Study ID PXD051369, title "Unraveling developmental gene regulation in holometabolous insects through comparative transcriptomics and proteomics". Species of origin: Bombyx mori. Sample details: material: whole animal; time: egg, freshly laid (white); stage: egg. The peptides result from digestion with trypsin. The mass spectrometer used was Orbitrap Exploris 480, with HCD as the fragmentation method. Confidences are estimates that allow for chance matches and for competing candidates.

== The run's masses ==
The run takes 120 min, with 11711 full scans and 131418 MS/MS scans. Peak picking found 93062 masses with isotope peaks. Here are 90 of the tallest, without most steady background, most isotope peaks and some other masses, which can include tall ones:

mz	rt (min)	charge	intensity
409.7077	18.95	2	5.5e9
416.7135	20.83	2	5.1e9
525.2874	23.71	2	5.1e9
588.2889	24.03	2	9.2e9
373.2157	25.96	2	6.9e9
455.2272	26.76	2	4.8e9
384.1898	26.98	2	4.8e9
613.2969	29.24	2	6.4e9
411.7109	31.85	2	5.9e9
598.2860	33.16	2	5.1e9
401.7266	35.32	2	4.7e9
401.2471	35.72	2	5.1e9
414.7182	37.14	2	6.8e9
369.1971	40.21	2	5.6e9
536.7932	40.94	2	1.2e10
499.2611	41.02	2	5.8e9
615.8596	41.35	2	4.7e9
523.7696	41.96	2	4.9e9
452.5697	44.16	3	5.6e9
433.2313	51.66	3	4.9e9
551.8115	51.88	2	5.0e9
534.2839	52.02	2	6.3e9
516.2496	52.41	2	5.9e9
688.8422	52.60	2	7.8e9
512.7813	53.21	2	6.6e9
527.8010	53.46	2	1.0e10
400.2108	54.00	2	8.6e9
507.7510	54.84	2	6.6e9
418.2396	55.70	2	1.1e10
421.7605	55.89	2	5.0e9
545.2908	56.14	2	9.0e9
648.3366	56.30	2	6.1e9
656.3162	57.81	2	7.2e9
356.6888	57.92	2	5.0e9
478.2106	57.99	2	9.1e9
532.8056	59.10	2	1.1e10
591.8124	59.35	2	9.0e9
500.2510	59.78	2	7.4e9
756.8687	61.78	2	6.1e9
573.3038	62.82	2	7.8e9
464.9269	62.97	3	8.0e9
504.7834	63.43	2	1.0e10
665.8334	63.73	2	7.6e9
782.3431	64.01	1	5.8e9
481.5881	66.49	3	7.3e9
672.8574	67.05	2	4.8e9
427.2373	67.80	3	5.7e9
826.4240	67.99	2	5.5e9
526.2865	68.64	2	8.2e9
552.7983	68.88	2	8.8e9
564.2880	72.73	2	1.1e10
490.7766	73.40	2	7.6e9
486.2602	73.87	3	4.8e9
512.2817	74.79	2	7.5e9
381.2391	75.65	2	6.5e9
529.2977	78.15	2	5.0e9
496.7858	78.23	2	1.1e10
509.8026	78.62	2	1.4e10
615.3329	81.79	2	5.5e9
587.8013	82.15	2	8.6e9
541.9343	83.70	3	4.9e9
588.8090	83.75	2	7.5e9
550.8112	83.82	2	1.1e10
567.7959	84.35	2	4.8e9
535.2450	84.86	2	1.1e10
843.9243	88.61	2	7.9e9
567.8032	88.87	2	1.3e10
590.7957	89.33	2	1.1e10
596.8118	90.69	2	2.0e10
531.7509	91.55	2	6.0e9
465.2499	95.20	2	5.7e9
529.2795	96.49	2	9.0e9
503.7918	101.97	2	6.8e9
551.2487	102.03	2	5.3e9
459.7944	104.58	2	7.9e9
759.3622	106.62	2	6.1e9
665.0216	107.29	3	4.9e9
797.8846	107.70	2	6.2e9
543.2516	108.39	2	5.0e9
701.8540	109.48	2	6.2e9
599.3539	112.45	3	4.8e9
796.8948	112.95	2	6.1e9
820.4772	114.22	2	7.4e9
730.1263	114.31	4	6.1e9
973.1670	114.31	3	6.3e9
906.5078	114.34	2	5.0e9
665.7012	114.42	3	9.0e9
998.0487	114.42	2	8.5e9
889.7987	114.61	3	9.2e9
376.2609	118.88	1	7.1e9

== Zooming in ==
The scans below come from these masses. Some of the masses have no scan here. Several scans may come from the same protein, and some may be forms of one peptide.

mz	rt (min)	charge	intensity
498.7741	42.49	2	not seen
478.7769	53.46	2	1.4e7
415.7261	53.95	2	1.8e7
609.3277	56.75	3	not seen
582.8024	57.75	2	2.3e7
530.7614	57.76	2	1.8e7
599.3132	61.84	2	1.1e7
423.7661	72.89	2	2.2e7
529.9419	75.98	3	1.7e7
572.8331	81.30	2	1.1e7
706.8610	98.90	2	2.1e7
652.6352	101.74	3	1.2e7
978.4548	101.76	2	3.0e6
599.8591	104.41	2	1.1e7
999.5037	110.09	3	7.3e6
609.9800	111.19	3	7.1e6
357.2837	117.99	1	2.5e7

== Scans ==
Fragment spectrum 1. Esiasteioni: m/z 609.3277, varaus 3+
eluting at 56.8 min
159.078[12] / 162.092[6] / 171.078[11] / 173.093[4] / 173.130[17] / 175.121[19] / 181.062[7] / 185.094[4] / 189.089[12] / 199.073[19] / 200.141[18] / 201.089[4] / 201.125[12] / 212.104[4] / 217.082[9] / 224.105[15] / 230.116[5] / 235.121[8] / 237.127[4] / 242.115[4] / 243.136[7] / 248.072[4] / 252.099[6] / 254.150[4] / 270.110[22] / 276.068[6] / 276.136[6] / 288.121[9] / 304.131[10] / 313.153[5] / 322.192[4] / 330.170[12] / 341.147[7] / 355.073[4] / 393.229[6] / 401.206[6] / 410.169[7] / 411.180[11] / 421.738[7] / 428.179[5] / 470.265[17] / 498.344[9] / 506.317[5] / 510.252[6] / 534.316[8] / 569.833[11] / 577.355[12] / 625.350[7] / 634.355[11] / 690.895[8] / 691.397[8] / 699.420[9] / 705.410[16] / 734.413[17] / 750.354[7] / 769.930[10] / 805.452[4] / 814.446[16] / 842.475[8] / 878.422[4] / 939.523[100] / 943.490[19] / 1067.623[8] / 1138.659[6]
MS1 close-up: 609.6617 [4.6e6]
Best hit: ESAASLEAKPHQAIAFR
Certainty: very high, 99%
Explained peaks: 175.12 y1 | 322.19 y2 | 393.23 y3 | 506.32 y4 | 577.36 y5 | 705.41 y6 | 842.48 y7 | 421.74 y7++ | 939.52 y8 | 470.27 y8++ | 1067.62 y9 | 534.32 y9++ | 1138.66 y10 | 569.83 y10++ | 634.36 y11++ | 690.90 y12++ | 734.41 y13++ | 769.93 y14++ | 805.45 y15++ | 217.08 b2 | 288.12 b3 | 625.35 y11-H2O++ | 199.07 b2-H2O | 270.11 b3-H2O | 341.15 b4-H2O | 428.18 b5-H2O | 189.09 a2 | 159.08 internal SA | 173.09 internal EA-CO | 173.13 internal SL-CO | 200.14 internal AK | 201.09 internal EA | 201.13 internal SL | 212.10 internal SAA-H2O | 230.12 internal SAA | 235.12 internal PH | 243.14 internal LE | 330.17 internal SLE | 401.21 internal ASLE | 691.40 y12++ M+1
Looks chimeric with: DC[Carbamidomethyl]EDSNPLIR, 2+, precursor 609.78. Ions: 276.07 b2 | 498.34 y4 | 699.42 y6 | 814.45 y7 | 943.49 y8

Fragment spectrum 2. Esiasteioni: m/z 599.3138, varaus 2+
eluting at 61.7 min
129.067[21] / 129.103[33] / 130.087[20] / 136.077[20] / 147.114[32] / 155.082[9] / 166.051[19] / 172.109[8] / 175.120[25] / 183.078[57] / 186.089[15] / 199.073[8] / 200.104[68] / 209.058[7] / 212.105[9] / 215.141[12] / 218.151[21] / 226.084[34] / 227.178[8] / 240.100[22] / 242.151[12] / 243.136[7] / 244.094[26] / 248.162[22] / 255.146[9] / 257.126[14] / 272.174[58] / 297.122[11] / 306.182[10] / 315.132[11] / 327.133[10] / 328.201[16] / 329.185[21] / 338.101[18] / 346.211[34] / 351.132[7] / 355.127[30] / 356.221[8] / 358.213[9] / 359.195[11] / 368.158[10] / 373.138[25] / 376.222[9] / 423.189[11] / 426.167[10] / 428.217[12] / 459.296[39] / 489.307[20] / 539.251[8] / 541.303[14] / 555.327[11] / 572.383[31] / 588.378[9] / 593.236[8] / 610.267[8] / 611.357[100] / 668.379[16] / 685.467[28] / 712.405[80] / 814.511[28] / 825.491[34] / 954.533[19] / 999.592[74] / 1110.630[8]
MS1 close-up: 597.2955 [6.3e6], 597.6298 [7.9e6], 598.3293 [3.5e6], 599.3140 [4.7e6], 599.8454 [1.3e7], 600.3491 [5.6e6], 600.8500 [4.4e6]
Best hit: ENEITPLEPR
Certainty: very high, 99%
Explained peaks: 175.12 y1 | 272.17 y2 | 611.36 y5 | 306.18 y5++ | 712.41 y6 | 825.49 y7 | 954.53 y8 | 244.09 b2 | 373.14 b3 | 255.15 y2-NH3 | 226.08 b2-H2O | 355.13 b3-H2O

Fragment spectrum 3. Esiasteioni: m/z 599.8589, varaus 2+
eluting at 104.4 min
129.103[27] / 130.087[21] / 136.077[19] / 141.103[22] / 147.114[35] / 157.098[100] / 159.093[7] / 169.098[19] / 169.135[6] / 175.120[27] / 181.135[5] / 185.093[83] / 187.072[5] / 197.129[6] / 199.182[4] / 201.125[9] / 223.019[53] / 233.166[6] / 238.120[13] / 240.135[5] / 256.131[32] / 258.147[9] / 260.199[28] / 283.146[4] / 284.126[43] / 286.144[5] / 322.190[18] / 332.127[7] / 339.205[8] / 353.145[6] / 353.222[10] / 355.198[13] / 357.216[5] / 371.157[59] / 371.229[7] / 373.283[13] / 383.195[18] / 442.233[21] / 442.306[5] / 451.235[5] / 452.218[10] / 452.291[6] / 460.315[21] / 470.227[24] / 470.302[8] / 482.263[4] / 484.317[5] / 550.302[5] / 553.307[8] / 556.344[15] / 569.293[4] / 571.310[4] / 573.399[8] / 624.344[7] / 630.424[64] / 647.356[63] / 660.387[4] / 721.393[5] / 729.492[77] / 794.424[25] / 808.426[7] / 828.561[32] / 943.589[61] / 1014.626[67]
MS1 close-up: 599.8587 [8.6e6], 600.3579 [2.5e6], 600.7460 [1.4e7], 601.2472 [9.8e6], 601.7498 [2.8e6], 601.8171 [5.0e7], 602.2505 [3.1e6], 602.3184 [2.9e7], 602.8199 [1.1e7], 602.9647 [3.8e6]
Best hit: SPADVVGLSLLK
Certainty: very high, 99%
Explained peaks: 147.11 y1 | 260.20 y2 | 373.28 y3 | 460.32 y4 | 573.40 y5 | 630.42 y6 | 729.49 y7 | 828.56 y8 | 943.59 y9 | 1014.63 y10 | 556.34 y11++ | 185.09 b2 | 256.13 b3 | 371.16 b4 | 470.23 b5 | 569.29 b6 | 129.10 y1-H2O | 130.09 y1-NH3 | 442.31 y4-H2O | 238.12 b3-H2O | 353.15 b4-H2O | 452.22 b5-H2O | 721.39 b8-H2O | 808.43 b9-H2O | 157.10 a2 | 442.23 a5 | 141.10 internal PA-CO | 169.10 internal PA | 187.07 internal AD | 201.13 internal LS | 240.14 internal GLS-H2O | 258.15 internal GLS | 284.13 internal PAD | 286.14 internal ADV | 357.22 internal VGLS | 371.23 internal GLSL | 383.20 internal PADV | 482.26 internal PADVV

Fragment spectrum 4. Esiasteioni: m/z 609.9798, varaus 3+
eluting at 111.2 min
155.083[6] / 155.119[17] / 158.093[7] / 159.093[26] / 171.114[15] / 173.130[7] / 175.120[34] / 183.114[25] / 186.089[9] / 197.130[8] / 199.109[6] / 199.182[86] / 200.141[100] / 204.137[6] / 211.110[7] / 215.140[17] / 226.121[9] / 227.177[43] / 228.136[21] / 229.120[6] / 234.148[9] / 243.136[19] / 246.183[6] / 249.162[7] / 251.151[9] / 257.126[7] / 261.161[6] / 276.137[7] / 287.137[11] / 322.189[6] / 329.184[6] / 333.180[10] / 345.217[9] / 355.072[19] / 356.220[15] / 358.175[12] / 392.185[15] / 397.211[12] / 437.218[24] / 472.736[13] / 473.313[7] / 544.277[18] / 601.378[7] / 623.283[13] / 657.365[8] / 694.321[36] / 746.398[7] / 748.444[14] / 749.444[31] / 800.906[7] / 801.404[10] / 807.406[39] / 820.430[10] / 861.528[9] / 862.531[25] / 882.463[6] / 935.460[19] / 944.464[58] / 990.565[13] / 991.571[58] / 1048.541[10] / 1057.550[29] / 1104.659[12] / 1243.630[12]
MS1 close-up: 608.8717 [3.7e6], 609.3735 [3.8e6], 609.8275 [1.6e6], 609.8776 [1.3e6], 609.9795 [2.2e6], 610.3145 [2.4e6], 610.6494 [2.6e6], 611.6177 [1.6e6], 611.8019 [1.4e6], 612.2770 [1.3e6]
Best hit: NLTANAWLHLAADFDR
Certainty: very high, 99%
Explained peaks: 175.12 y1 | 437.22 y3 | 623.28 y5 | 694.32 y6 | 807.41 y7 | 944.46 y8 | 472.74 y8++ | 1057.55 y9 | 1243.63 y10 | 800.91 y14++ | 228.14 b2 | 329.18 b3 | 158.09 y1-NH3 | 211.11 b2-NH3 | 200.14 a2 | 257.13 internal ANA | 287.14 internal TAN | 322.19 internal HLA | 358.18 internal TANA | 159.09 W immonium | 801.40 y14++ M+1
Looks chimeric with: ILEIFQNIVK, 2+, precursor 608.87. Ions: 227.18 b2 | 246.18 y2 | 356.22 b3 | 473.31 y4 | 748.44 y6 | 861.53 y7 | 990.57 y8

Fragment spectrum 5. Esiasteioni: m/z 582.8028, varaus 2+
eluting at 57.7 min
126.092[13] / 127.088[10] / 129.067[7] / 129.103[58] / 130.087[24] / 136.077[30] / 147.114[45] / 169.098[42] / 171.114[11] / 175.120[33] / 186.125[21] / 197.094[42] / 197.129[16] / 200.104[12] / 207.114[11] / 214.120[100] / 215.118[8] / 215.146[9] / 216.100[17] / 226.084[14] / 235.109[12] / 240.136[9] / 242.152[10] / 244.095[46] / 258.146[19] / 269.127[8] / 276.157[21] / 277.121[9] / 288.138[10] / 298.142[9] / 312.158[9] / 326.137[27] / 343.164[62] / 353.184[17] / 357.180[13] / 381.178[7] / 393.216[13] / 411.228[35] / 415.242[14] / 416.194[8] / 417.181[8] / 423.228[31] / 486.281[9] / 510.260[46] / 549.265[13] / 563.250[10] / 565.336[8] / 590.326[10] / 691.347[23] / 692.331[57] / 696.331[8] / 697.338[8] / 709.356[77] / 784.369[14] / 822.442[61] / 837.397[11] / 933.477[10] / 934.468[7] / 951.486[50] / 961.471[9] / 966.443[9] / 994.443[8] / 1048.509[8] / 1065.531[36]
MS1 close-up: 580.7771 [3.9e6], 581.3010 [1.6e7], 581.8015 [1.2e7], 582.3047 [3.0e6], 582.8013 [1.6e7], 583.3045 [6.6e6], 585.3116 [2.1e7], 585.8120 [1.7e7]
Best hit: VNEIQASFEK
Certainty: very high, 99%
Explained peaks: 147.11 y1 | 276.16 y2 | 423.23 y3 | 510.26 y4 | 709.36 y6 | 822.44 y7 | 951.49 y8 | 1065.53 y9 | 214.12 b2 | 343.16 b3 | 129.10 y1-H2O | 130.09 y1-NH3 | 258.15 y2-H2O | 691.35 y6-H2O | 692.33 y6-NH3 | 933.48 y8-H2O | 1048.51 y9-NH3 | 197.09 b2-NH3 | 326.14 b3-NH3 | 186.13 a2 | 200.10 internal QA | 207.11 internal SF-CO | 216.10 internal NE-CO | 226.08 internal NE-H2O | 235.11 internal SF | 242.15 internal IQ | 244.10 internal NE | 277.12 internal FE | 357.18 internal NEI

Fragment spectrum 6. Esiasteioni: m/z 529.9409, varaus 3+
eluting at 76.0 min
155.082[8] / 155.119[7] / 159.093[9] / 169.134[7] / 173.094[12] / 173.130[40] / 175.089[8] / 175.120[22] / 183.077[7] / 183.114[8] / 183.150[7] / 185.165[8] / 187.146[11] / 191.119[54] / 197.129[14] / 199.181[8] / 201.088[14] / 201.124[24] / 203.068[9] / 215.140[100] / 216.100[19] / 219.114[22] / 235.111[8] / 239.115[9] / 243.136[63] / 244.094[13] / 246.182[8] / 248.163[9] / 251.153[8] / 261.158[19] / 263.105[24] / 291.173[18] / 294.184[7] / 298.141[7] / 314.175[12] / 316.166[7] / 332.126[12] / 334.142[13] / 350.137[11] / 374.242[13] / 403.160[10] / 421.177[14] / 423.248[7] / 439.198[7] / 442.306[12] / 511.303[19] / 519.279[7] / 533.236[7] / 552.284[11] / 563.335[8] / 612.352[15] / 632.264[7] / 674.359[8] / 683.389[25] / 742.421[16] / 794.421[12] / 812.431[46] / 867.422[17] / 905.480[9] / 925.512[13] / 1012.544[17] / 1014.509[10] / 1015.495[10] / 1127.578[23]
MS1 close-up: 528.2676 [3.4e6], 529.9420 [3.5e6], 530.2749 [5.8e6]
Best hit: LEAFDSIEATHLNK
Certainty: very high, 99%
Explained peaks: 261.16 y2 | 374.24 y3 | 511.30 y4 | 612.35 y5 | 683.39 y6 | 812.43 y7 | 925.51 y8 | 1012.54 y9 | 1127.58 y10 | 243.14 b2 | 314.18 b3 | 794.42 y7-H2O | 215.14 a2 | 332.13 internal FDS-H2O | 334.14 internal AFD | 350.14 internal FDS | 421.18 internal AFDS | 439.20 internal EATH

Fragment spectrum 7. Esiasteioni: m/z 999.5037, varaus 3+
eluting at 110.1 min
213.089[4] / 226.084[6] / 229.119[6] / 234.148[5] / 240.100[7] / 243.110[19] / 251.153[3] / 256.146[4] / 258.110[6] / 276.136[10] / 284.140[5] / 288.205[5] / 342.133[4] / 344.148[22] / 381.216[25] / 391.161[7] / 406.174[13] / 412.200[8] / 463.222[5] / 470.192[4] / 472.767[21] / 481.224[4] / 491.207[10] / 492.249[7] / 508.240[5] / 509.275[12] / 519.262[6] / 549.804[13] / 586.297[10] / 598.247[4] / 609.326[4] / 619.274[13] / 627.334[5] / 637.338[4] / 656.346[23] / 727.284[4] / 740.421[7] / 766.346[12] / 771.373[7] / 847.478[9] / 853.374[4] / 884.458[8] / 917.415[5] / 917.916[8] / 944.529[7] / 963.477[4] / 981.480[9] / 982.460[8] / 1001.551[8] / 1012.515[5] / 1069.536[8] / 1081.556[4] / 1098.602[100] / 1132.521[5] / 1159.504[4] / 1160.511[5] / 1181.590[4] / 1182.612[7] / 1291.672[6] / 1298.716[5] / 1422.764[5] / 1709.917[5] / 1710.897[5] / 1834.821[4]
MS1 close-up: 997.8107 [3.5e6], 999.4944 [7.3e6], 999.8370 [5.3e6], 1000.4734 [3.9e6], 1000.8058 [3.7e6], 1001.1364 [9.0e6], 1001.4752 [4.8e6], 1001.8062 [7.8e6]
Best hit: ETEQQEEWVKPWQSIPGPPIYGELR
Certainty: high, 90%
Explained peaks: 288.21 y2 | 637.34 y5 | 847.48 y7 | 944.53 y8 | 472.77 y8++ | 1001.55 y9 | 1098.60 y10 | 549.80 y10++ | 1298.72 y12 | 1709.92 y15 | 1159.50 b9 | 1182.61 y20-NH3++ | 213.09 b2-H2O | 342.13 b3-H2O | 470.19 b4-H2O | 598.25 b5-H2O | 412.20 internal PWQ | 463.22 internal IYGE | 1160.51 b9 M+1

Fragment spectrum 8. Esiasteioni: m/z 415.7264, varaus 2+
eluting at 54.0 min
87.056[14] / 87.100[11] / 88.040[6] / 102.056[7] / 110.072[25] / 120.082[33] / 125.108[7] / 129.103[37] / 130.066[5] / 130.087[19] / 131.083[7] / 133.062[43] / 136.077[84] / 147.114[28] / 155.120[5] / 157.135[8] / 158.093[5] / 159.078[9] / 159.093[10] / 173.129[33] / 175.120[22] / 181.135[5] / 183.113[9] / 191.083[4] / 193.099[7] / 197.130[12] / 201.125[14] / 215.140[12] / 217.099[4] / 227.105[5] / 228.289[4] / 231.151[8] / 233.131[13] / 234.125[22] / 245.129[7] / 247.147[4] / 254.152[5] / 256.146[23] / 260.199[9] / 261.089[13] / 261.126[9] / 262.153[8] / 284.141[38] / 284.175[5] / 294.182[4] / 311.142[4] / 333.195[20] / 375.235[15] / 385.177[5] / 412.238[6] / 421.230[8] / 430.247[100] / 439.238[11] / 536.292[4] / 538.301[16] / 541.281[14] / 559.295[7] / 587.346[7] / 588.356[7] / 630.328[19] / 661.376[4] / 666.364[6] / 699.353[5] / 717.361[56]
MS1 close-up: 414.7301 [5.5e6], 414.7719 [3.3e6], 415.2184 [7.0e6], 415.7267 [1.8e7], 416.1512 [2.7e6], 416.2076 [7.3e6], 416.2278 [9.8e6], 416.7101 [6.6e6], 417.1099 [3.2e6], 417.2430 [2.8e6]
Best hit: LSAEPWK
Certainty: very high, 99%
Explained peaks: 147.11 y1 | 333.20 y2 | 430.25 y3 | 559.30 y4 | 630.33 y5 | 717.36 y6 | 201.13 b2 | 129.10 y1-H2O | 130.09 y1-NH3 | 412.24 y3-H2O | 541.28 y4-H2O | 699.35 y6-H2O | 183.11 b2-H2O | 254.15 b3-H2O | 173.13 a2 | 385.18 internal SAEP | 102.06 E immonium | 159.09 W immonium

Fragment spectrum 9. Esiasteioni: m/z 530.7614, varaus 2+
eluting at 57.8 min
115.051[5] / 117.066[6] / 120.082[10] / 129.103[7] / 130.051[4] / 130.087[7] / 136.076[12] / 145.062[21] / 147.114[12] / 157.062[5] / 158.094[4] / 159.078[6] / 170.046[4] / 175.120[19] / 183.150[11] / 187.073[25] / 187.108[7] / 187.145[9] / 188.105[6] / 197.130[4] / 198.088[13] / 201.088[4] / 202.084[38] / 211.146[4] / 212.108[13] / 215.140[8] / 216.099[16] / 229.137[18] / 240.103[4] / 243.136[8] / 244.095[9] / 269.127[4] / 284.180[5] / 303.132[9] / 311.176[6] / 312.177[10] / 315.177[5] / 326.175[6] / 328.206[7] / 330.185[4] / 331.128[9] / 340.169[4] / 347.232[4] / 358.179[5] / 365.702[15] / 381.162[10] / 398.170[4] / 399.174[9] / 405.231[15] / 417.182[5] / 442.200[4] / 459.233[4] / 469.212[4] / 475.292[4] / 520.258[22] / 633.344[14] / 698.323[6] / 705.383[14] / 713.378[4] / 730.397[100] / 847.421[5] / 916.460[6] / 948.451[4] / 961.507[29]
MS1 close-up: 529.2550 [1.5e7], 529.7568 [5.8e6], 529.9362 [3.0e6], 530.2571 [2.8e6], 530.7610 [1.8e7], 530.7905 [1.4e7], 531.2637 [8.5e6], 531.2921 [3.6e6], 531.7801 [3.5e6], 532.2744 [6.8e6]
Best hit: SGGEPIDMVR
Certainty: very high, 99%
Explained peaks: 175.12 y1 | 405.23 y3 | 520.26 y4 | 633.34 y5 | 730.40 y6 | 365.70 y6++ | 916.46 y8 | 145.06 b2 | 202.08 b3 | 331.13 b4 | 158.09 y1-NH3 | 117.07 a2 | 303.13 a4 | 115.05 internal GG | 159.08 internal GE-CO | 183.15 internal PI-CO | 187.07 internal GE | 211.15 internal PI | 244.10 internal GGE | 326.18 internal PID | 459.23 internal IDMV

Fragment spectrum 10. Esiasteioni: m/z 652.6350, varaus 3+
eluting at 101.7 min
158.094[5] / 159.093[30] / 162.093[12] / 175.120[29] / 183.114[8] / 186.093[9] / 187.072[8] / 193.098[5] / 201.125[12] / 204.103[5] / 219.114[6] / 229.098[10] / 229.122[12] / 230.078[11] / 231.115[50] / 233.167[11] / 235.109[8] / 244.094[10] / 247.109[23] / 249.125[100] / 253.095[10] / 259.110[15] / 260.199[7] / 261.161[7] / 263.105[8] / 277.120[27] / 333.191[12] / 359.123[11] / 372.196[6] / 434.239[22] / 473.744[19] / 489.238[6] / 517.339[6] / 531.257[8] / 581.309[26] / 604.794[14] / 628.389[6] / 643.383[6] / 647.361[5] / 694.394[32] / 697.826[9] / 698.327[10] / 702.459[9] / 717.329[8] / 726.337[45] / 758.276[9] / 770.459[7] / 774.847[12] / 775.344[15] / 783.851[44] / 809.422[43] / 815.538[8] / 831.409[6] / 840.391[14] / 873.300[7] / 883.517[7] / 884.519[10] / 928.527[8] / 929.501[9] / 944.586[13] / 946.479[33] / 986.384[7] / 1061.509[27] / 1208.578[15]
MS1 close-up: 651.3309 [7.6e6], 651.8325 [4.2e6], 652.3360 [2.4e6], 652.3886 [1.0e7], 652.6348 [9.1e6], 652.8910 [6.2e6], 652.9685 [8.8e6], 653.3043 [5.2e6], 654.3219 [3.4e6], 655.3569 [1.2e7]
Best hit: EFLDGGEFDHDLFTSAR
Certainty: very high, 99%
Explained peaks: 175.12 y1 | 333.19 y3 | 434.24 y4 | 581.31 y5 | 694.39 y6 | 809.42 y7 | 946.48 y8 | 473.74 y8++ | 1061.51 y9 | 531.26 y9++ | 1208.58 y10 | 604.79 y10++ | 697.83 y12++ | 726.34 y13++ | 783.85 y14++ | 840.39 y15++ | 277.12 b2 | 158.09 y1-NH3 | 717.33 y13-H2O++ | 774.85 y14-H2O++ | 775.34 y14-NH3++ | 259.11 b2-H2O | 372.20 b3-H2O | 249.13 a2 | 187.07 internal GE | 201.13 internal LD-CO | 229.12 internal LD | 230.08 internal DGG | 233.17 internal FL-CO | 235.11 internal FD-CO | 244.09 internal GGE | 253.10 internal DH | 261.16 internal FL | 263.11 internal FD | 359.12 internal DGGE | 698.33 y12++ M+1

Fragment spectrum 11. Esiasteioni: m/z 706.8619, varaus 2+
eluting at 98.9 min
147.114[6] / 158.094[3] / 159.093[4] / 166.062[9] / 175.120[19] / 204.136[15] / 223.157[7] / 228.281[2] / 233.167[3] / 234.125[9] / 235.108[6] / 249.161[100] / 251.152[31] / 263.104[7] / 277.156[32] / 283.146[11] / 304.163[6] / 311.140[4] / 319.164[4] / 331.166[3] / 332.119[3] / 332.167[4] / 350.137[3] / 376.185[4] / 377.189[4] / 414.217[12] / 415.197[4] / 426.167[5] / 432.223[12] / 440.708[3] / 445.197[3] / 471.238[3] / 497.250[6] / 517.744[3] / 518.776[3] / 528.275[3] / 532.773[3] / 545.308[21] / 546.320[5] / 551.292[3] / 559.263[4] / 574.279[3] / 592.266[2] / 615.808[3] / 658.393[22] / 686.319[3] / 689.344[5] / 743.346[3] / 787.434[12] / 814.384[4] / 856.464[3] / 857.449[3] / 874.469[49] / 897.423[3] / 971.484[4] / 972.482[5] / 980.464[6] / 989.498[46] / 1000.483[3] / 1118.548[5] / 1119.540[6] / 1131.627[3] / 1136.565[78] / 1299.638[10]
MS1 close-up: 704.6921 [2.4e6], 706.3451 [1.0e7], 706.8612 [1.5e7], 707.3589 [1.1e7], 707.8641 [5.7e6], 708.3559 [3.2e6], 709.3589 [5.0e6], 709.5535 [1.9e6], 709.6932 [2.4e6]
Best hit: LYFDSELLQER
Certainty: very high, 99%
Explained peaks: 175.12 y1 | 304.16 y2 | 432.22 y3 | 545.31 y4 | 658.39 y5 | 787.43 y6 | 874.47 y7 | 989.50 y8 | 1136.57 y9 | 1299.64 y10 | 277.16 b2 | 158.09 y1-NH3 | 415.20 y3-NH3 | 856.46 y7-H2O | 857.45 y7-NH3 | 971.48 y8-H2O | 1118.55 y9-H2O | 1119.54 y9-NH3 | 249.16 a2 | 235.11 internal FD-CO | 263.10 internal FD | 283.15 internal YF-CO | 311.14 internal YF | 350.14 internal FDS | 426.17 internal YFD | 445.20 internal DSEL

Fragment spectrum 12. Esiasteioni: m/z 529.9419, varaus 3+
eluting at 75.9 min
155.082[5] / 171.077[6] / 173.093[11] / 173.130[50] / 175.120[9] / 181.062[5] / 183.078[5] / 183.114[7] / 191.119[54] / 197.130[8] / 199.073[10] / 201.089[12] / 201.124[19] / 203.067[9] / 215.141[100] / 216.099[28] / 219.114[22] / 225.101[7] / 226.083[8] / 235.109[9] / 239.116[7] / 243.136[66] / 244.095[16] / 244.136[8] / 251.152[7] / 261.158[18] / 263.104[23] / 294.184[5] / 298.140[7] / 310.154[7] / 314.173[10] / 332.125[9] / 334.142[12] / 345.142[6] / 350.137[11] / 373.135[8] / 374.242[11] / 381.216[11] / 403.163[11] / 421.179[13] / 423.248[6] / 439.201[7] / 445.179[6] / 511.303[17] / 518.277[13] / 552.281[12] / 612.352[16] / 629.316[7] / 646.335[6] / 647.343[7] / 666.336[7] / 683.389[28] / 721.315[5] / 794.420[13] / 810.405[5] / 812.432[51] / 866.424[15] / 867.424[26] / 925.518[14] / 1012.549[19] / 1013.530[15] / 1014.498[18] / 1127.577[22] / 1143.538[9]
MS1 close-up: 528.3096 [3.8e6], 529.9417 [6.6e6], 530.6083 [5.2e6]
The same precursor as scan 6 and at about the same time. The peaks in common include scan 6's y3, y4, y5, y6, y7, y8, y9 and y10.
Best hit: LEAFDSIEATHLNK
Certainty: very high, 99%
Explained peaks: 261.16 y2 | 374.24 y3 | 511.30 y4 | 612.35 y5 | 683.39 y6 | 812.43 y7 | 925.52 y8 | 1012.55 y9 | 1127.58 y10 | 243.14 b2 | 314.17 b3 | 794.42 y7-H2O | 629.32 y11-NH3++ | 215.14 a2 | 310.15 internal ATH | 332.13 internal FDS-H2O | 334.14 internal AFD | 350.14 internal FDS

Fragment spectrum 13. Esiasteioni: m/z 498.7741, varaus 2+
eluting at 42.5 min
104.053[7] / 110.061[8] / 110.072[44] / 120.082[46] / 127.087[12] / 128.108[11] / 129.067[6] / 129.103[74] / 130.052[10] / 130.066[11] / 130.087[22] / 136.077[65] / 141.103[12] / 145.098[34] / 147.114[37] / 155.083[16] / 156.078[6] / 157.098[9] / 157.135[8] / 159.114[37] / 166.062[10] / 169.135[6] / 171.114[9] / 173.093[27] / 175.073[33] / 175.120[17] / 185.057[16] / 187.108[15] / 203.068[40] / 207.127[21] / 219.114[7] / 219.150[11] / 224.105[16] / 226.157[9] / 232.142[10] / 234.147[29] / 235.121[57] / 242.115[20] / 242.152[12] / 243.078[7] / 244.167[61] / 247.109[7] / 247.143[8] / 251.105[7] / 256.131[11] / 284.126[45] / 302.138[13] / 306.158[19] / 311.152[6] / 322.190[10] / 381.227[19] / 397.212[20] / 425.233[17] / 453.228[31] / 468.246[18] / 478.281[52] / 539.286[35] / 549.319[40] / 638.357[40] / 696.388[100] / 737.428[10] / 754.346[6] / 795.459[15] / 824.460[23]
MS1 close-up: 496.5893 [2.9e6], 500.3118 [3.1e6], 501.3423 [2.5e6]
Best hit: ATSVVAAYSK
Certainty: very high, 99%
Explained peaks: 147.11 y1 | 234.15 y2 | 397.21 y3 | 468.25 y4 | 539.29 y5 | 638.36 y6 | 737.43 y7 | 824.46 y8 | 173.09 b2 | 129.10 y1-H2O | 130.09 y1-NH3 | 155.08 b2-H2O | 242.12 b3-H2O | 145.10 a2 | 242.15 internal VAA | 136.08 Y immonium
Looks chimeric with: DSVFAPHPK, 2+, precursor 499.26. Ions: 203.07 b2 | 244.17 y2 | 302.14 b3 | 381.23 y3 | 478.28 y4 | 549.32 y5 | 696.39 y6 | 795.46 y7

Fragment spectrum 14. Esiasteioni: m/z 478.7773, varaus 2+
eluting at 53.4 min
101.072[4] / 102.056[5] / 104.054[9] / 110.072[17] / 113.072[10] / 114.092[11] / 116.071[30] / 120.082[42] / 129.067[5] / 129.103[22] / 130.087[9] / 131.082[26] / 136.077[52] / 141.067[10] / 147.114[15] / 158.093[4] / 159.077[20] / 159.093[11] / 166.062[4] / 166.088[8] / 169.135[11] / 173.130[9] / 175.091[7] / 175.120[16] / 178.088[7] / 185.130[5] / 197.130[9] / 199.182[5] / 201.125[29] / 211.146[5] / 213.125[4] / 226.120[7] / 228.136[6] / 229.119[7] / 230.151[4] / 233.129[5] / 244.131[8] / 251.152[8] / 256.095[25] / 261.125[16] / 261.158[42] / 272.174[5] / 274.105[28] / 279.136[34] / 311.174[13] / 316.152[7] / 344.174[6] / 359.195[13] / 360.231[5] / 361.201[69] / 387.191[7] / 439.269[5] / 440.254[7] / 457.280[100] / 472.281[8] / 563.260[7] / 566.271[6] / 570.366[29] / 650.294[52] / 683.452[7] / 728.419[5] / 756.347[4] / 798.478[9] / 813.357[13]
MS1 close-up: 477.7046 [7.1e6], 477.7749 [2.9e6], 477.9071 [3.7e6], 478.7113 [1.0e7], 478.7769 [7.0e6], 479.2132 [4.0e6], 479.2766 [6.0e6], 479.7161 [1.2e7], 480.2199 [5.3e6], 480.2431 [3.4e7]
Best hit: ASDIIPVNK
Certainty: very high, 99%
Explained peaks: 147.11 y1 | 261.16 y2 | 360.23 y3 | 457.28 y4 | 570.37 y5 | 683.45 y6 | 798.48 y7 | 159.08 b2 | 274.11 b3 | 387.19 b4 | 129.10 y1-H2O | 130.09 y1-NH3 | 244.13 y2-NH3 | 439.27 y4-H2O | 440.25 y4-NH3 | 141.07 b2-H2O | 256.10 b3-H2O | 131.08 a2 | 359.20 a4 | 311.17 internal PVN | 316.15 internal SDI

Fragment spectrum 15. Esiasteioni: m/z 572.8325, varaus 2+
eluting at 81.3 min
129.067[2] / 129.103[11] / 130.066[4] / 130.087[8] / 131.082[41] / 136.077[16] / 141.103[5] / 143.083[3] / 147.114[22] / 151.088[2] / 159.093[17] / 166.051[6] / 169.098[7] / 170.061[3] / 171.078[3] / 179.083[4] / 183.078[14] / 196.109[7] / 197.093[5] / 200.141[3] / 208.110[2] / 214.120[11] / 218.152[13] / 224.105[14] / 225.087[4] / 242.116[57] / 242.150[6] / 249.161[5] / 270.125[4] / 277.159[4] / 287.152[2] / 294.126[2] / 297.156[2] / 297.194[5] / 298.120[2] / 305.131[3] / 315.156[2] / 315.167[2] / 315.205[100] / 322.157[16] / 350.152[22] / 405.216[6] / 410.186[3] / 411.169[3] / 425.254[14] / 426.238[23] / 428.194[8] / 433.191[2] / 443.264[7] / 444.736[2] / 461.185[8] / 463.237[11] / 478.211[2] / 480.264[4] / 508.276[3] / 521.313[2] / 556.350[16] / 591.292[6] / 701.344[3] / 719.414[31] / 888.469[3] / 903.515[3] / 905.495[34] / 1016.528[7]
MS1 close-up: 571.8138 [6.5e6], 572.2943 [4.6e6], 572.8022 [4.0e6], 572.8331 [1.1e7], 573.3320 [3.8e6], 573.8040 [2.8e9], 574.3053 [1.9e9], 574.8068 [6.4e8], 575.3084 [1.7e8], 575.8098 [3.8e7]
Best hit: QLTGC[Carbamidomethyl]AILLR
Certainty: low, 40%
Explained peaks: 903.52 y8 | 242.15 b2 | 315.21 a3

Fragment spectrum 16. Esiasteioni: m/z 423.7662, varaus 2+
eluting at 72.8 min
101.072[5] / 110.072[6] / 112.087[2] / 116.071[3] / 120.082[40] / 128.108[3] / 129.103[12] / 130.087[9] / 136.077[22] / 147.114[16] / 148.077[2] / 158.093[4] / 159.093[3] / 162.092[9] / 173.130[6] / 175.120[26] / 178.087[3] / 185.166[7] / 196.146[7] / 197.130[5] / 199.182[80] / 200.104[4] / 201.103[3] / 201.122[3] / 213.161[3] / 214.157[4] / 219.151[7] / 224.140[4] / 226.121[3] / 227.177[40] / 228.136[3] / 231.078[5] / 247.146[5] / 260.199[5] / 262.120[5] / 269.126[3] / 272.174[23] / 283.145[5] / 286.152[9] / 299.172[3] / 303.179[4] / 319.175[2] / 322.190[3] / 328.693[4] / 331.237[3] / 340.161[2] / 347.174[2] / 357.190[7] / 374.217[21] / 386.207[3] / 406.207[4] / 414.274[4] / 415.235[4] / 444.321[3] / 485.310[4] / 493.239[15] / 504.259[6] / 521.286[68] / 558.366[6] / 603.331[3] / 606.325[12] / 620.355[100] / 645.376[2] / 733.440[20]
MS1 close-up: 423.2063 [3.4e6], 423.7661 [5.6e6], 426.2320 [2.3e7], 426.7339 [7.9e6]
Best hit: LLVFAQR
Certainty: very high, 99%
Explained peaks: 175.12 y1 | 303.18 y2 | 374.22 y3 | 521.29 y4 | 620.36 y5 | 733.44 y6 | 227.18 b2 | 158.09 y1-NH3 | 286.15 y2-NH3 | 357.19 y3-NH3 | 504.26 y4-NH3 | 603.33 y5-NH3 | 199.18 a2 | 185.17 internal LV-CO | 200.10 internal AQ | 213.16 internal LV | 219.15 internal VF-CO | 247.15 internal VF | 347.17 internal FAQ | 101.07 Q immonium | 112.09 R-NH3 immonium | 120.08 F immonium

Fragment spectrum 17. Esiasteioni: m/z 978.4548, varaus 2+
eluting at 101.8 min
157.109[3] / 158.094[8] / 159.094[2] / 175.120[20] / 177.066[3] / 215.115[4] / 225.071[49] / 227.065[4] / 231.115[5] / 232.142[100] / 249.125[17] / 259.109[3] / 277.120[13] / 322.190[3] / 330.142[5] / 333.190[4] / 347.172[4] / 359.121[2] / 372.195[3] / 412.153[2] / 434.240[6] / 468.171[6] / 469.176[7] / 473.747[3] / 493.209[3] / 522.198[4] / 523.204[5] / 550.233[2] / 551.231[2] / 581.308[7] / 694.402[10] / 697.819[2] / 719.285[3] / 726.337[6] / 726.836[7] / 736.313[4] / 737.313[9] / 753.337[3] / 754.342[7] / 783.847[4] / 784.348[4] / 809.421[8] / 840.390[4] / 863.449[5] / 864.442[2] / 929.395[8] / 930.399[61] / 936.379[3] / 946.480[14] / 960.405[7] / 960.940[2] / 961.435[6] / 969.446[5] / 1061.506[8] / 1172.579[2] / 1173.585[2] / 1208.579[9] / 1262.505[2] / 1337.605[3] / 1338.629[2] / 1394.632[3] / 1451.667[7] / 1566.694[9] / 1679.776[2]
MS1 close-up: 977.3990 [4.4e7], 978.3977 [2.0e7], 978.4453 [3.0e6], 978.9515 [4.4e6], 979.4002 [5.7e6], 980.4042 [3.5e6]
The same neutral mass as scan 10, at another charge and at about the same time. Recurring here: scan 10's y8, y8++, y9, y10, y12++, y13++, y14++ and y15++.
Best hit: EFLDGGEFDHDLFTSAR
Certainty: high, 90%
Explained peaks: 175.12 y1 | 333.19 y3 | 434.24 y4 | 581.31 y5 | 809.42 y7 | 946.48 y8 | 473.75 y8++ | 1061.51 y9 | 1208.58 y10 | 1394.63 y12 | 697.82 y12++ | 1451.67 y13 | 726.34 y13++ | 1566.69 y14 | 783.85 y14++ | 1679.78 y15 | 840.39 y15++ | 277.12 b2 | 1262.51 b11 | 157.11 y1-H2O | 158.09 y1-NH3 | 259.11 b2-H2O | 372.20 b3-H2O | 249.13 a2 | 969.45 prec-H2O++ | 359.12 internal DGGE | 726.84 y13++ M+1 | 784.35 y14++ M+1

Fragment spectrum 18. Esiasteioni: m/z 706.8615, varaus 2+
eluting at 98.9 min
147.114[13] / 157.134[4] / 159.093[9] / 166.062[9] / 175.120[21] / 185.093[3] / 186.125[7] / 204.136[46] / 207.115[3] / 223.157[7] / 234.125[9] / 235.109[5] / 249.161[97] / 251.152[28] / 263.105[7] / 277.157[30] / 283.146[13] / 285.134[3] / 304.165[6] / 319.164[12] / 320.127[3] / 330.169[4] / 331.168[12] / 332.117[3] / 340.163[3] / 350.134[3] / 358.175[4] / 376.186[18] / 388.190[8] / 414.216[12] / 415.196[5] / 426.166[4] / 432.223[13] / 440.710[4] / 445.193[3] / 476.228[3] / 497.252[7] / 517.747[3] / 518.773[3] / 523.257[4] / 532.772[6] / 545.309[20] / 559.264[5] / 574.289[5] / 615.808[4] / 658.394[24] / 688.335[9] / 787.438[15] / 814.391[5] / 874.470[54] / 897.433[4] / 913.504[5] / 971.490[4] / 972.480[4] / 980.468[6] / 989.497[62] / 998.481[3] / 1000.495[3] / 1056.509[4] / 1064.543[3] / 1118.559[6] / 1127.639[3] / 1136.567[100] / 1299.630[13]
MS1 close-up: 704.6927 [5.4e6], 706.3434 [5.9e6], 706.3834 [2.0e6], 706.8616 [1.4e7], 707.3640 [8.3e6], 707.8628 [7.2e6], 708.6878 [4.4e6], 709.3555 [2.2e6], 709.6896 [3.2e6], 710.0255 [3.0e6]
The same precursor as scan 11 and at about the same time. Shared peaks include scan 11's y3, y4, y5, y6, y7, y8, y9 and y10.
Best hit: LYFDSELLQER
Certainty: very high, 99%
Explained peaks: 175.12 y1 | 304.17 y2 | 432.22 y3 | 545.31 y4 | 658.39 y5 | 787.44 y6 | 874.47 y7 | 989.50 y8 | 1136.57 y9 | 1299.63 y10 | 277.16 b2 | 414.22 y3-H2O | 415.20 y3-NH3 | 971.49 y8-H2O | 972.48 y8-NH3 | 1118.56 y9-H2O | 249.16 a2 | 235.11 internal FD-CO | 263.11 internal FD | 330.17 internal SEL | 426.17 internal YFD | 445.19 internal DSEL

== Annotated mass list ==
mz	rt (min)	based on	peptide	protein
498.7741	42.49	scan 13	ATSVVAAYSK	Presequence protease, mitochondrial (A0A8R2AIX7)
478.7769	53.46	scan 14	ASDIIPVNK	Presequence protease, mitochondrial (A0A8R2AIX7)
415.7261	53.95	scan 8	LSAEPWK	Presequence protease, mitochondrial (A0A8R2AIX7)
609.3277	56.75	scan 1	ESAASLEAKPHQAIAFR	Presequence protease, mitochondrial (A0A8R2AIX7)
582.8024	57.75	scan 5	VNEIQASFEK	Presequence protease, mitochondrial (A0A8R2AIX7)
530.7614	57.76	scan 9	SGGEPIDMVR	Presequence protease, mitochondrial (A0A8R2AIX7)
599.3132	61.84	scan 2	ENEITPLEPR	Presequence protease, mitochondrial (A0A8R2AIX7)
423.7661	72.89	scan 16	LLVFAQR	Presequence protease, mitochondrial (A0A8R2AIX7)
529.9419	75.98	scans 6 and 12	LEAFDSIEATHLNK	Presequence protease, mitochondrial (A0A8R2AIX7)
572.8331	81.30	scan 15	QLTGC[Carbamidomethyl]AILLR (only a guess)	Presequence protease, mitochondrial (A0A8R2AIX7), if the peptide is right
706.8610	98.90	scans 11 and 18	LYFDSELLQER	Presequence protease, mitochondrial (A0A8R2AIX7)
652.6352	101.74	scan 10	EFLDGGEFDHDLFTSAR	Presequence protease, mitochondrial (A0A8R2AIX7)
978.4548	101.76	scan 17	EFLDGGEFDHDLFTSAR	Presequence protease, mitochondrial (A0A8R2AIX7)
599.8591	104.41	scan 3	SPADVVGLSLLK	Presequence protease, mitochondrial (A0A8R2AIX7)
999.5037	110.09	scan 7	ETEQQEEWVKPWQSIPGPPIYGELR	Presequence protease, mitochondrial (A0A8R2AIX7)
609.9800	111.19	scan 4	NLTANAWLHLAADFDR	Presequence protease, mitochondrial (A0A8R2AIX7)
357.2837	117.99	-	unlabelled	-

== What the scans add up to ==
- Scans 1, 2, 3, 4, 5, 6, 7, 8, 9, 10, 11, 12, 13, 14, 16, 17 and 18: 14 peptides of Presequence protease, mitochondrial (A0A8R2AIX7). These scans cover residues 12-20, 239-263, 367-376, 387-403, 663-669, 739-754, 757-763, 768-788, 867-876, 883-899, 912-923, 976-985 and 990-1003 of its 1003 residues. Scan 15 may belong here too.